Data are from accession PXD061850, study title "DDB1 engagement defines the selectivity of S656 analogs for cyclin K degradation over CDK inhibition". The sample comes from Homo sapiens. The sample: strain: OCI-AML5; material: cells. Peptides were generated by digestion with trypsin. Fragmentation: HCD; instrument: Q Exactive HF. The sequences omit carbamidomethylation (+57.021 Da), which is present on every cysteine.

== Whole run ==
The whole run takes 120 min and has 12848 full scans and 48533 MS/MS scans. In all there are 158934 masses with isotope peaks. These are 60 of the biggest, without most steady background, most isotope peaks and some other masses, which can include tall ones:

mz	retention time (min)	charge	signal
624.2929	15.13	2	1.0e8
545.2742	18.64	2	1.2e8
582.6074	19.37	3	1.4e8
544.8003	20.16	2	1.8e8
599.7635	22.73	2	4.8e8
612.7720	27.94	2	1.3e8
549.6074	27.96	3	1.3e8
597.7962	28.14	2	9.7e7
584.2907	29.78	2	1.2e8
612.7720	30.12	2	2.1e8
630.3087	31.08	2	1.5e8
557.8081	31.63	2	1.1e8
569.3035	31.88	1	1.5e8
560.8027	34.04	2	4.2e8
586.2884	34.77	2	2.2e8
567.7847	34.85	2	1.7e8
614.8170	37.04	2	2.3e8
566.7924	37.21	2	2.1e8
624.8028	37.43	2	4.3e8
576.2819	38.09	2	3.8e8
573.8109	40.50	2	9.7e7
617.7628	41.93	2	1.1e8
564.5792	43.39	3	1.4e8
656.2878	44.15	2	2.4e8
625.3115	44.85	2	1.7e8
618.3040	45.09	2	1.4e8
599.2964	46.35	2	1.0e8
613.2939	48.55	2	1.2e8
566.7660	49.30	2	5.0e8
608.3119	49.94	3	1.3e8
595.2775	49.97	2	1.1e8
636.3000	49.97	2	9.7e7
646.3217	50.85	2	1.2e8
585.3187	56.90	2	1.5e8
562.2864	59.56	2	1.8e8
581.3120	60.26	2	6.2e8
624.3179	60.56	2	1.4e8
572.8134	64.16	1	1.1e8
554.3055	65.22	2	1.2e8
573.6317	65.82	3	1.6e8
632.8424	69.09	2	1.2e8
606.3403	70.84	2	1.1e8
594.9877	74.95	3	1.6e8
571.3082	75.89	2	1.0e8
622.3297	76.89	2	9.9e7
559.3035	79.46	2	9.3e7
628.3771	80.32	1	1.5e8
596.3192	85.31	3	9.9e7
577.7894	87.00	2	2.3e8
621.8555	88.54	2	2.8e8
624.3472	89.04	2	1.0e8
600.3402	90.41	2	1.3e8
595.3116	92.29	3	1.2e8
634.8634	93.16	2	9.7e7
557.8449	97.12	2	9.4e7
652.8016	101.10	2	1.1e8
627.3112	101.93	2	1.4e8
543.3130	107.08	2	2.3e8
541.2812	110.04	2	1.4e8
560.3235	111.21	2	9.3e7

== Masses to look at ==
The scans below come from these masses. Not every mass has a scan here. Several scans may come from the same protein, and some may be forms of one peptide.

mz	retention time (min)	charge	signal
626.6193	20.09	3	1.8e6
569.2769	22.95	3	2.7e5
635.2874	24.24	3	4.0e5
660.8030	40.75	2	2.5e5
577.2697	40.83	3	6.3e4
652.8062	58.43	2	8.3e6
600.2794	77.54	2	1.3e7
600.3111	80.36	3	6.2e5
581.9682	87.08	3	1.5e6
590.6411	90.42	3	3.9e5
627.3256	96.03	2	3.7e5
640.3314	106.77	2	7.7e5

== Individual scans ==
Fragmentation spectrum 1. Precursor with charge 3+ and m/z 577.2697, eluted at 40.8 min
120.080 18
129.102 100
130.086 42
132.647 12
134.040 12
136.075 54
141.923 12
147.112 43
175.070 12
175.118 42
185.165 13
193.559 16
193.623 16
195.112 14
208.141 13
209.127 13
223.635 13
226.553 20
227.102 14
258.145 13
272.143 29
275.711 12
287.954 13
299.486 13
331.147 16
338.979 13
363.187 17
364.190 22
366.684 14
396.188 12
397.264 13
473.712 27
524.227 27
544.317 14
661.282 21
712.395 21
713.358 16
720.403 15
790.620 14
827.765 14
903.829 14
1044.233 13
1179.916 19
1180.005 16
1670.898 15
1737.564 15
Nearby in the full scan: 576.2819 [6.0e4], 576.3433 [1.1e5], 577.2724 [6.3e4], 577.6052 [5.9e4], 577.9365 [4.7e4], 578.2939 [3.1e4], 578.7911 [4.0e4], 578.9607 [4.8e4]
Ions assigned:
| m/z | ion |
|---|---|
| 129.102 | y1-H2O |
| 130.086 | y1-NH3 |
| 136.075 | imm Y |
| 147.112 | y1 |
| 258.145 | y2-NH3 |
| 272.143 | a2 |
| 331.147 | b5++ |
| 473.712 | b8++ |
| 524.227 | b4 |
| 661.282 | b5 |
Interpretation: [+26.0157]-CLSHHVADAYTSSQK [0.35]
Source protein: Torsin-1A-interacting protein 2 (TOR1AIP2, Q8NFQ8), if the peptide is right

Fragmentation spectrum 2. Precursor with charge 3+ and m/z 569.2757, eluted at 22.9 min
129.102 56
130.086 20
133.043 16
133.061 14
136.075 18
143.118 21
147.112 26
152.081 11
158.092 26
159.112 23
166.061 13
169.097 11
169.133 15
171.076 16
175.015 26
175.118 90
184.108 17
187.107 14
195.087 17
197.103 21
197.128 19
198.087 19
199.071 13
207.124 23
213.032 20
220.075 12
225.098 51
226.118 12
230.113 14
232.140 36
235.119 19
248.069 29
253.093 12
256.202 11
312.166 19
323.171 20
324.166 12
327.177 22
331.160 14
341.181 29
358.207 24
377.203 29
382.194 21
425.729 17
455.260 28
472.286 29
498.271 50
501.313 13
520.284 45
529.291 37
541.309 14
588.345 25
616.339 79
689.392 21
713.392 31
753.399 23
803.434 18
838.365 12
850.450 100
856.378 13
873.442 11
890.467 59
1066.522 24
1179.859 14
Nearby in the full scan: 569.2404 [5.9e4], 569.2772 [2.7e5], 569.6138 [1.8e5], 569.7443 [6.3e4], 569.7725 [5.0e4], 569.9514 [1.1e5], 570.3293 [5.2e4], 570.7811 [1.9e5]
Ions assigned:
| m/z | ion |
|---|---|
| 158.092 | y1-NH3 |
| 175.118 | y1 |
| 197.103 | a2 |
| 225.098 | b2 |
| 324.166 | b3 |
| 358.207 | y3-NH3 |
| 377.203 | y7++ |
| 425.729 | y8++ |
| 455.260 | y4-NH3 |
| 472.286 | y4 |
| 541.309 | y5-H2O |
| 616.339 | y6 |
| 753.399 | y7 |
| 838.365 | b8-H2O |
| 850.450 | y8 |
| 856.378 | b8 |
| 1066.522 | y10 |
Interpretation: HSVSTQSEPHGSPISR [0.90]
Source protein: Valine--tRNA ligase, mitochondrial (VARS2, Q5ST30)

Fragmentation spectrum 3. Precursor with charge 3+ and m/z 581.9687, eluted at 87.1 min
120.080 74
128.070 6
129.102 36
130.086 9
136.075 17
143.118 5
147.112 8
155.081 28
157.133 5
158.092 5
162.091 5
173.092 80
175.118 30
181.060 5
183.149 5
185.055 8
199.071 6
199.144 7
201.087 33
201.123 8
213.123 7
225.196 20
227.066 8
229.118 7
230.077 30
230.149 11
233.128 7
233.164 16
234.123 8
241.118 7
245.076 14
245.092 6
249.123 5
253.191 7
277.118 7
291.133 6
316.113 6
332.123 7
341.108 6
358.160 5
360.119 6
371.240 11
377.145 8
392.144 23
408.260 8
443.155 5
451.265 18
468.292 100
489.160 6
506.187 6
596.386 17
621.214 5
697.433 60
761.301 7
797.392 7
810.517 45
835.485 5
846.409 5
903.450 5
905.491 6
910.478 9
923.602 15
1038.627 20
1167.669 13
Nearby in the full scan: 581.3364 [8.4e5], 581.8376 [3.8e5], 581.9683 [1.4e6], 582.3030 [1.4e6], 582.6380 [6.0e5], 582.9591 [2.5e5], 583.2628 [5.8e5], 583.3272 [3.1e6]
Ions assigned:
| m/z | ion |
|---|---|
| 120.080 | imm F |
| 158.092 | y1-NH3 |
| 173.092 | a2 |
| 175.118 | y1 |
| 201.087 | b2 |
| 201.123 | int. DI-CO |
| 227.066 | int. ED-H2O |
| 229.118 | int. DI |
| 230.077 | int. DN |
| 230.149 | int. TK |
| 245.076 | int. ED |
| 249.123 | int. FE-CO |
| 277.118 | int. FE |
| 316.113 | b3 |
| 358.160 | int. EDI |
| 371.240 | y3 |
| 377.145 | int. DNF |
| 392.144 | int. FED |
| 451.265 | y4-NH3 |
| 468.292 | y4 |
| 506.187 | int. EDNF |
| 596.386 | y5 |
| 697.433 | y6 |
| 810.517 | y7 |
| 923.602 | y8 |
| 1038.627 | y9 |
| 1167.669 | y10 |
Interpretation: AEDNFEDIITKPPVR [0.99]
Source protein: Cytoplasmic dynein 1 light intermediate chain 1 (DYNC1LI1, Q9Y6G9)

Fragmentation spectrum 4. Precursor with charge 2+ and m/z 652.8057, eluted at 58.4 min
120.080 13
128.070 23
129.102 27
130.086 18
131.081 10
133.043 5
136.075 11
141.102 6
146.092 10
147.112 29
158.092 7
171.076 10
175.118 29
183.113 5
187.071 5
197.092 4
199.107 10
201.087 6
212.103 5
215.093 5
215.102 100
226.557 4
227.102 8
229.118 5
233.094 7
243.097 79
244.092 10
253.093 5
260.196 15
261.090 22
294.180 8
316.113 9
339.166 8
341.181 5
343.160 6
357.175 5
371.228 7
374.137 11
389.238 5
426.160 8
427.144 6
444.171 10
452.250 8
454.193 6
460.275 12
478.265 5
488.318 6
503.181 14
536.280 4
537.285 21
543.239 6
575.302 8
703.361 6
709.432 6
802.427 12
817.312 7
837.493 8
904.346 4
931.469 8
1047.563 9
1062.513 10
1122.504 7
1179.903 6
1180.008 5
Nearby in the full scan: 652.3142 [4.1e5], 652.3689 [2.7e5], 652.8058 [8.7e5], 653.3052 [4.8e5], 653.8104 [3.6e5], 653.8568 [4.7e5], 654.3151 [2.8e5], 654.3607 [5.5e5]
Ions assigned:
| m/z | ion |
|---|---|
| 129.102 | y1-H2O |
| 130.086 | y1-NH3 |
| 147.112 | y1 |
| 187.071 | int. DA |
| 201.087 | int. AE |
| 215.102 | a2 |
| 229.118 | int. EV |
| 233.094 | int. EM-CO |
| 243.097 | b2 |
| 244.092 | int. QD |
| 260.196 | y2 |
| 261.090 | int. EM |
| 316.113 | int. DAE |
| 339.166 | int. EVQ-H2O |
| 343.160 | int. VQD |
| 357.175 | int. EVQ |
| 371.228 | y3-H2O |
| 374.137 | b3 |
| 389.238 | y3 |
| 444.171 | int. QDAE |
| 460.275 | y4 |
| 503.181 | b4 |
| 575.302 | y5 |
| 703.361 | y6 |
| 802.427 | y7 |
| 931.469 | y8 |
| 1062.513 | y9 |
Interpretation: [+26.0157]-SEMEVQDAELK [0.85]
Source protein: Proliferation-associated protein 2G4 (PA2G4, Q9UQ80)

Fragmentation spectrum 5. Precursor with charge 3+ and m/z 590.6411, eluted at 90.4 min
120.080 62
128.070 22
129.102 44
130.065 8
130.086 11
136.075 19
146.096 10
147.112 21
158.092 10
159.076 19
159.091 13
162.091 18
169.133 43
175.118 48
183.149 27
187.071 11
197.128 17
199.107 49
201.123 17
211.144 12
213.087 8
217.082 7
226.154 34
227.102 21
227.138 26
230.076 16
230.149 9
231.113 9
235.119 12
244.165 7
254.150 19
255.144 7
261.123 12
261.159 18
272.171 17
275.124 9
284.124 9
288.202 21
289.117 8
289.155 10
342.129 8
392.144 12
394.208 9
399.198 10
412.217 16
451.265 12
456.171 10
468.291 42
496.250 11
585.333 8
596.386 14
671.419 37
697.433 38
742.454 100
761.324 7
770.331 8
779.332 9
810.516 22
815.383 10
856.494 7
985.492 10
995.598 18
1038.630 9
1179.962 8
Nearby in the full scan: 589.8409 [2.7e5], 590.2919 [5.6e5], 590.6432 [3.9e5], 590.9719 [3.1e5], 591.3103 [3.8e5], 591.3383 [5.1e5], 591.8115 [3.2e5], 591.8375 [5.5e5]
Against scan 3, this peptide measures about 26.02 Da heavier. Recurring here: that scan's y1, y4, y5, y6, y7 and y9. Moved by the same mass: that scan's b2 to 227.102, b3 to 342.129.
Ions assigned:
| m/z | ion |
|---|---|
| 120.080 | imm F |
| 158.092 | y1-NH3 |
| 175.118 | y1 |
| 199.107 | a2 |
| 227.102 | b2 |
| 342.129 | b3 |
| 392.144 | int. FED |
| 451.265 | y4-NH3 |
| 456.171 | b4 |
| 468.291 | y4 |
| 596.386 | y5 |
| 697.433 | y6 |
| 810.516 | y7 |
| 1038.630 | y9 |
Interpretation: [+26.0157]-AEDNFEDIITKPPVR [0.85]
Source protein: Cytoplasmic dynein 1 light intermediate chain 1 (DYNC1LI1, Q9Y6G9)

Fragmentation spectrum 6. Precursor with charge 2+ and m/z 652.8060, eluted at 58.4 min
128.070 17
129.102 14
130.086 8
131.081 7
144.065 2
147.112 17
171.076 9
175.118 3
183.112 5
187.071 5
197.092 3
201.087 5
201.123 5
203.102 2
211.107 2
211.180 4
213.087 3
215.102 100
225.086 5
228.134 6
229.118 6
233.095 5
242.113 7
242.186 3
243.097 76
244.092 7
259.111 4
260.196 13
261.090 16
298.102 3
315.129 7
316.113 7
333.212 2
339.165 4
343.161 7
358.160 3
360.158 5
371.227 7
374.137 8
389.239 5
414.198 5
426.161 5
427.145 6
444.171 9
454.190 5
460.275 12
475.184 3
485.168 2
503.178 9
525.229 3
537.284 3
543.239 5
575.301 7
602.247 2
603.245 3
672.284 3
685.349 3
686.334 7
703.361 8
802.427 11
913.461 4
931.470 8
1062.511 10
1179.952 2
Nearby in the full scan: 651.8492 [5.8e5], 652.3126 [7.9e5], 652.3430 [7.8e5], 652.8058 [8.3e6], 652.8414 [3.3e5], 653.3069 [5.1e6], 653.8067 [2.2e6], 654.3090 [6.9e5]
The same precursor as scan 4 and at about the same time. Recurring here: scan 4's y2, y3, y4, y5, y6, y7, y8 and y9.
Ions assigned:
| m/z | ion |
|---|---|
| 129.102 | y1-H2O |
| 130.086 | y1-NH3 |
| 147.112 | y1 |
| 187.071 | int. DA |
| 201.087 | int. AE |
| 201.123 | int. EV-CO |
| 211.107 | int. EV-H2O |
| 215.102 | a2 |
| 225.086 | b2-H2O |
| 228.134 | int. VQ |
| 229.118 | int. EV |
| 233.095 | int. EM-CO |
| 242.186 | y2-H2O |
| 243.097 | b2 |
| 244.092 | int. QD |
| 260.196 | y2 |
| 261.090 | int. EM |
| 298.102 | int. DAE-H2O |
| 315.129 | int. QDA |
| 316.113 | int. DAE |
| 343.161 | int. VQD |
| 360.158 | int. MEV |
| 371.227 | y3-H2O |
| 374.137 | b3 |
| 389.239 | y3 |
| 414.198 | int. VQDA |
| 444.171 | int. QDAE |
| 460.275 | y4 |
| 475.184 | a4 |
| 485.168 | b4-H2O |
| 503.178 | b4 |
| 575.301 | y5 |
| 602.247 | b5 |
| 685.349 | y6-H2O |
| 686.334 | y6-NH3 |
| 703.361 | y6 |
| 802.427 | y7 |
| 913.461 | y8-H2O |
| 931.470 | y8 |
| 1062.511 | y9 |
Interpretation: [+26.0157]-SEMEVQDAELK [0.85]
Source protein: Proliferation-associated protein 2G4 (PA2G4, Q9UQ80)

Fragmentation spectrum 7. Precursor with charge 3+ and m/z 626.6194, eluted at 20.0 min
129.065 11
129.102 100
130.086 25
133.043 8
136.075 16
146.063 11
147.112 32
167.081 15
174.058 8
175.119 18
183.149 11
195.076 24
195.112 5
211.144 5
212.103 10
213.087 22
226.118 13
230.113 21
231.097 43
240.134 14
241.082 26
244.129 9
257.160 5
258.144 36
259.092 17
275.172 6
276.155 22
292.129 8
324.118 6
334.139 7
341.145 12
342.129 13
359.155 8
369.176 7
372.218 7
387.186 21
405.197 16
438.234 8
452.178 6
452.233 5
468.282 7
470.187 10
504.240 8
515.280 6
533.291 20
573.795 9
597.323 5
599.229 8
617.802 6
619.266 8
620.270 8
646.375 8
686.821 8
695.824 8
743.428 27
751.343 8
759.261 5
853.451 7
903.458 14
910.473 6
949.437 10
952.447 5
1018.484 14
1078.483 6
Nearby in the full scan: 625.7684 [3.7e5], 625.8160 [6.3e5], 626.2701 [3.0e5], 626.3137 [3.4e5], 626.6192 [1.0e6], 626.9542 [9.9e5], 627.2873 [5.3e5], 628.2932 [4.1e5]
Ions assigned:
| m/z | ion |
|---|---|
| 129.102 | y1-H2O |
| 130.086 | y1-NH3 |
| 133.043 | imm C(cam) |
| 147.112 | y1 |
| 183.149 | int. PI-CO |
| 211.144 | int. PI |
| 212.103 | int. TQ-H2O |
| 230.113 | int. TQ |
| 231.097 | a2 |
| 241.082 | b2-H2O |
| 244.129 | int. DK |
| 258.144 | y2-H2O |
| 259.092 | b2 |
| 276.155 | y2 |
| 341.145 | int. ETQ-H2O |
| 342.129 | b3-H2O |
| 359.155 | int. ETQ |
| 372.218 | y6++ |
| 387.186 | y3-H2O |
| 405.197 | y3 |
| 452.233 | y7++ |
| 468.282 | int. PIKE |
| 470.187 | b4-H2O |
| 515.280 | y4-H2O |
| 533.291 | y4 |
| 573.795 | y9++ |
| 597.323 | int. PIKEE |
| 599.229 | b5-H2O |
| 646.375 | y5 |
| 686.821 | y11-H2O++ |
| 695.824 | y11++ |
| 743.428 | y6 |
| 751.343 | y12-NH3++ |
| 903.458 | y7 |
| 1018.484 | y8 |
Interpretation: EETQEDKDCPIKEEK [0.99]
Source protein: Tyrosine-protein phosphatase non-receptor type 1 (PTPN1, P18031)

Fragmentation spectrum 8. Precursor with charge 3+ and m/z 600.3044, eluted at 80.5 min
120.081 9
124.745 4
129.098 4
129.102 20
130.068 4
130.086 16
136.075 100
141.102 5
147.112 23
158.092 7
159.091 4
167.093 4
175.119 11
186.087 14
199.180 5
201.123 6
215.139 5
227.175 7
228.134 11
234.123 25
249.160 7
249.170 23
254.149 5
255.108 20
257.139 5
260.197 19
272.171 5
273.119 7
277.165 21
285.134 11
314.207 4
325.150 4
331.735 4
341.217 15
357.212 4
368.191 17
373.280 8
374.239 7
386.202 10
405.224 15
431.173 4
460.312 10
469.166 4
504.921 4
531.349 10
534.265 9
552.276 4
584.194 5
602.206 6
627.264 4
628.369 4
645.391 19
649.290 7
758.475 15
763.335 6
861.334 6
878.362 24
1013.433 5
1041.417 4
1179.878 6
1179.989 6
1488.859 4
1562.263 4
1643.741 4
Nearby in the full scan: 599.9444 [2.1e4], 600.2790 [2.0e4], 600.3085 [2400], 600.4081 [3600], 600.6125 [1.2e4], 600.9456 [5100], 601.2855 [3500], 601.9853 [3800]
Ions assigned:
| m/z | ion |
|---|---|
| 129.102 | y1-H2O |
| 130.086 | y1-NH3 |
| 136.075 | imm Y |
| 147.112 | y1 |
| 158.092 | int. NA-CO |
| 186.087 | int. NA |
| 199.180 | int. LI-CO |
| 201.123 | int. SL |
| 227.175 | int. LI |
| 228.134 | int. IN |
| 249.170 | a2 |
| 255.108 | int. NAS-H2O |
| 260.197 | y2 |
| 273.119 | int. NAS |
| 277.165 | b2 |
| 314.207 | int. SLI |
| 325.150 | b5++ |
| 373.280 | y3 |
| 386.202 | int. INAS |
| 405.224 | b3 |
| 431.173 | b7-NH3++ |
| 460.312 | y4 |
| 531.349 | y5 |
| 534.265 | b4 |
| 628.369 | y6-NH3 |
| 645.391 | y6 |
| 649.290 | b5 |
| 758.475 | y7 |
| 763.335 | b6 |
| 861.334 | b7-NH3 |
| 878.362 | b7 |
| 1013.433 | a8 |
| 1041.417 | b8 |
Interpretation: [+26.0157]-LHQEDNDYINASLIK [0.85]
Source protein: Tyrosine-protein phosphatase non-receptor type 1 (PTPN1, P18031)

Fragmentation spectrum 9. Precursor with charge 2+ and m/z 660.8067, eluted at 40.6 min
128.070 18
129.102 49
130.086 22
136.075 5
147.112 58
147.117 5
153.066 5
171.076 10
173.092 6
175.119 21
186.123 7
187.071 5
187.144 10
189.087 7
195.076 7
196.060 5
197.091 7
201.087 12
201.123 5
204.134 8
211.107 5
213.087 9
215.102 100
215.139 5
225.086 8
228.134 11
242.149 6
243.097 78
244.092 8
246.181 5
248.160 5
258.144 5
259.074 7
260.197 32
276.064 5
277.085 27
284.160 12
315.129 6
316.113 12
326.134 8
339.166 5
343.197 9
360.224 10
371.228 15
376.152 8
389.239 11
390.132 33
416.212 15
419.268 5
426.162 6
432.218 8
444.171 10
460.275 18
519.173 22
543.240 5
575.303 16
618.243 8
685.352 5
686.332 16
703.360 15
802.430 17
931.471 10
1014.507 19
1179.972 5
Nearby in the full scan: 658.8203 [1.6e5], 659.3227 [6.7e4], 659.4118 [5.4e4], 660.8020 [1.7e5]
Against scan 6, this peptide measures about 16.00 Da heavier. Shared peaks include scan 6's y1, y2, y3, y4, y5, y6, y7 and y8. Shifted by that mass: scan 6's b3 to 390.132, b4 to 519.173, b5 to 618.243.
Ions assigned:
| m/z | ion |
|---|---|
| 129.102 | y1-H2O |
| 130.086 | y1-NH3 |
| 147.112 | y1 |
| 173.092 | int. AE-CO |
| 187.071 | int. DA |
| 201.087 | int. AE |
| 215.102 | a2 |
| 225.086 | b2-H2O |
| 228.134 | int. VQ |
| 243.097 | b2 |
| 244.092 | int. QD |
| 259.074 | int. EM[+15.9949]-H2O |
| 260.197 | y2 |
| 277.085 | int. EM[+15.9949] |
| 315.129 | int. QDA |
| 316.113 | int. DAE |
| 326.134 | b3-CH4SO |
| 371.228 | y3-H2O |
| 376.152 | int. M[+15.9949]EV |
| 389.239 | y3 |
| 390.132 | b3 |
| 444.171 | int. QDAE |
| 460.275 | y4 |
| 519.173 | b4 |
| 575.303 | y5 |
| 618.243 | b5 |
| 685.352 | y6-H2O |
| 686.332 | y6-NH3 |
| 703.360 | y6 |
| 802.430 | y7 |
| 931.471 | y8 |
| 1014.507 | y9-CH4SO |
Interpretation: [+26.0157]-SEM[+15.9949]EVQDAELK [0.90]
Source protein: Proliferation-associated protein 2G4 (PA2G4, Q9UQ80)

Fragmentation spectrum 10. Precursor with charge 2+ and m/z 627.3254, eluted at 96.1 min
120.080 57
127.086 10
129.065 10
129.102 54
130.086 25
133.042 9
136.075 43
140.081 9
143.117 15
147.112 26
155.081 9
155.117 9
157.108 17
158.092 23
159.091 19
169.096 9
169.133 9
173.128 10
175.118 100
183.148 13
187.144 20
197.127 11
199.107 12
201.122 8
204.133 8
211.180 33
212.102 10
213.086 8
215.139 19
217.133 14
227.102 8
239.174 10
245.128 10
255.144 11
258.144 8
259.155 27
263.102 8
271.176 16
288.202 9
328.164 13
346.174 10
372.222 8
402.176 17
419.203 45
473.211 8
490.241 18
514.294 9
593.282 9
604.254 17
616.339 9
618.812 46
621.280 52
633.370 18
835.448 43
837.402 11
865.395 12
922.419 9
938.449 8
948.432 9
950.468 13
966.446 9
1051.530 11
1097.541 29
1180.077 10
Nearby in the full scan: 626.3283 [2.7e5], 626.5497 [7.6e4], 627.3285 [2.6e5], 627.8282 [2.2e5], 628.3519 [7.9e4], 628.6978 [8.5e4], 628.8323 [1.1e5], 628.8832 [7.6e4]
Ions assigned:
| m/z | ion |
|---|---|
| 120.080 | imm F |
| 157.108 | y1-H2O |
| 158.092 | y1-NH3 |
| 175.118 | y1 |
| 187.144 | int. TL-CO |
| 197.127 | int. TL-H2O |
| 215.139 | int. TL |
| 217.133 | int. PF-CO |
| 245.128 | int. PF |
| 263.102 | int. FD |
| 271.176 | y2-NH3 |
| 288.202 | y2 |
| 328.164 | int. PFT-H2O |
| 346.174 | int. PFT |
| 372.222 | y3-NH3 |
| 402.176 | b3-NH3 |
| 419.203 | b3 |
| 473.211 | b4-NH3 |
| 490.241 | b4 |
| 593.282 | a5 |
| 604.254 | b5-NH3 |
| 616.339 | y5-NH3 |
| 618.812 | p-NH3++ |
| 621.280 | b5 |
| 633.370 | y5 |
| 835.448 | y7 |
| 837.402 | a7 |
| 865.395 | b7 |
| 938.449 | a8 |
| 948.432 | b8-H2O |
| 950.468 | y8 |
| 966.446 | b8 |
| 1097.541 | y9 |
Interpretation: RFDAMPFTLR [0.99]
Source protein: Proliferation-associated protein 2G4 (PA2G4, Q9UQ80)

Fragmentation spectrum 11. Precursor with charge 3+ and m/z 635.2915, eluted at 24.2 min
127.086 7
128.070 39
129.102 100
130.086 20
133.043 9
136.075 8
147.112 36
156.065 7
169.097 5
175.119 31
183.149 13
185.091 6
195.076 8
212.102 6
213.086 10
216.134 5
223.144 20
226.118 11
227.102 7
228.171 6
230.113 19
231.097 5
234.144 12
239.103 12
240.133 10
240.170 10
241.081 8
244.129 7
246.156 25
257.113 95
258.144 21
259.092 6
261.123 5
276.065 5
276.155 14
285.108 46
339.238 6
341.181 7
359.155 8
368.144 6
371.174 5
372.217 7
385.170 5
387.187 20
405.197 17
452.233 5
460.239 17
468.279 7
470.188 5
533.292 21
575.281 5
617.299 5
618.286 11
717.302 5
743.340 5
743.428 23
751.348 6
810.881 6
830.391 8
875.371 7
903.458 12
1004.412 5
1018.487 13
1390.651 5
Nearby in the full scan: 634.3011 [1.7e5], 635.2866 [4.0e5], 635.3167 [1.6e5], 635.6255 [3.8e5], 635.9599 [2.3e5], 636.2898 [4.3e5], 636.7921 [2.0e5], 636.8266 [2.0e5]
Relative to scan 7, the neutral mass is about 26.02 Da heavier. Shared peaks include scan 7's y2, y3, y4, y6, y6++, y7, y7++ and y8. Moved by the same mass: that scan's b2 to 285.108.
Ions assigned:
| m/z | ion |
|---|---|
| 128.070 | a1 |
| 129.102 | y1-H2O |
| 130.086 | y1-NH3 |
| 133.043 | imm C(cam) |
| 147.112 | y1 |
| 156.065 | b1 |
| 212.102 | int. TQ-H2O |
| 213.086 | int. ET-H2O |
| 216.134 | int. DK-CO |
| 230.113 | int. TQ |
| 231.097 | int. ET |
| 241.081 | int. EE-H2O |
| 244.129 | int. DK |
| 257.113 | a2 |
| 258.144 | y2-H2O |
| 259.092 | int. EE |
| 276.065 | int. DC |
| 276.155 | y2 |
| 285.108 | b2 |
| 339.238 | int. PIK |
| 359.155 | int. ETQ |
| 368.144 | b3-H2O |
| 371.174 | int. CPI |
| 372.217 | y6++ |
| 387.187 | y3-H2O |
| 405.197 | y3 |
| 452.233 | y7++ |
| 468.279 | int. PIKE |
| 533.292 | y4 |
| 743.428 | y6 |
| 751.348 | y12-NH3++ |
| 903.458 | y7 |
| 1018.487 | y8 |
| 1390.651 | y11 |
Interpretation: [+26.0157]-EETQEDKDCPIKEEK [0.85]
Source protein: Tyrosine-protein phosphatase non-receptor type 1 (PTPN1, P18031)

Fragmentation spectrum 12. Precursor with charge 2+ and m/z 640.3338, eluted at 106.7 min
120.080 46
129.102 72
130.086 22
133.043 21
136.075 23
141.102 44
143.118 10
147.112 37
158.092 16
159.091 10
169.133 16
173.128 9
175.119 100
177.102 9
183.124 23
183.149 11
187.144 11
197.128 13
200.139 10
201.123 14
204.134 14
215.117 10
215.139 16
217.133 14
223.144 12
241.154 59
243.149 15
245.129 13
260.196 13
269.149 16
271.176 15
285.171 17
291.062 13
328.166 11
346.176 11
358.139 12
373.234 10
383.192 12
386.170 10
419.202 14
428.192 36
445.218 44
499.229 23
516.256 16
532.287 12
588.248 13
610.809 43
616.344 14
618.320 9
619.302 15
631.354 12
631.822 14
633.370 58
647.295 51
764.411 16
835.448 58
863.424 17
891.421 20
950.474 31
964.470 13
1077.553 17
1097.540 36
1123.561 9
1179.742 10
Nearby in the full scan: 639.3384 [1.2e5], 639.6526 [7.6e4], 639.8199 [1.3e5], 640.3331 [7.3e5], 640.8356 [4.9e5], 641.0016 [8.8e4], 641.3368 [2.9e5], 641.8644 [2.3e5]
Relative to scan 10, the neutral mass is about 26.02 Da heavier. The peaks in common include that scan's y1, y5, y7, y8 and y9. Shifted by that mass: scan 10's b3 to 445.218, b4 to 516.256, b5 to 647.295, b7 to 891.421.
Ions assigned:
| m/z | ion |
|---|---|
| 120.080 | imm F |
| 158.092 | y1-NH3 |
| 175.119 | y1 |
| 183.124 | b1 |
| 187.144 | int. TL-CO |
| 197.128 | int. TL-H2O |
| 215.139 | int. TL |
| 217.133 | int. PF-CO |
| 245.129 | int. PF |
| 271.176 | y2-NH3 |
| 328.166 | int. PFT-H2O |
| 346.176 | int. PFT |
| 428.192 | b3-NH3 |
| 445.218 | b3 |
| 499.229 | b4-NH3 |
| 516.256 | b4 |
| 616.344 | y5-NH3 |
| 619.302 | a5 |
| 631.822 | p-NH3++ |
| 633.370 | y5 |
| 647.295 | b5 |
| 764.411 | y6 |
| 835.448 | y7 |
| 863.424 | a7 |
| 891.421 | b7 |
| 950.474 | y8 |
| 1097.540 | y9 |
Interpretation: [+26.0157]-RFDAMPFTLR [0.90]
Source protein: Proliferation-associated protein 2G4 (PA2G4, Q9UQ80)

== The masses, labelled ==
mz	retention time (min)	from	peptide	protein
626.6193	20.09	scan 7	EETQEDKDCPIKEEK	PTPN1
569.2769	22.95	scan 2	HSVSTQSEPHGSPISR	VARS2
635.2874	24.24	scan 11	[+26.0157]-EETQEDKDCPIKEEK	PTPN1
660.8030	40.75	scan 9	[+26.0157]-SEM[+15.9949]EVQDAELK	PA2G4
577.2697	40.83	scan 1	[+26.0157]-CLSHHVADAYTSSQK (only a guess)	TOR1AIP2, if the peptide is right
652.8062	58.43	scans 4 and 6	[+26.0157]-SEMEVQDAELK	PA2G4
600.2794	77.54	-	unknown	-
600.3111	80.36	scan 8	[+26.0157]-LHQEDNDYINASLIK	PTPN1
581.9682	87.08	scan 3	AEDNFEDIITKPPVR	DYNC1LI1
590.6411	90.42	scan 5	[+26.0157]-AEDNFEDIITKPPVR	DYNC1LI1
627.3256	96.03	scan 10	RFDAMPFTLR	PA2G4
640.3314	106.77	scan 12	[+26.0157]-RFDAMPFTLR	PA2G4

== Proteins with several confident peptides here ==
- Scans 4, 6, 9, 10 and 12: 2 peptides of Proliferation-associated protein 2G4 (PA2G4, Q9UQ80). These scans cover residues 272-281 and 345-355 of its 394 residues.
- Scans 7, 8 and 11: 2 peptides of Tyrosine-protein phosphatase non-receptor type 1 (PTPN1, P18031). These scans cover residues 59-73 and 336-350 of its 435 residues.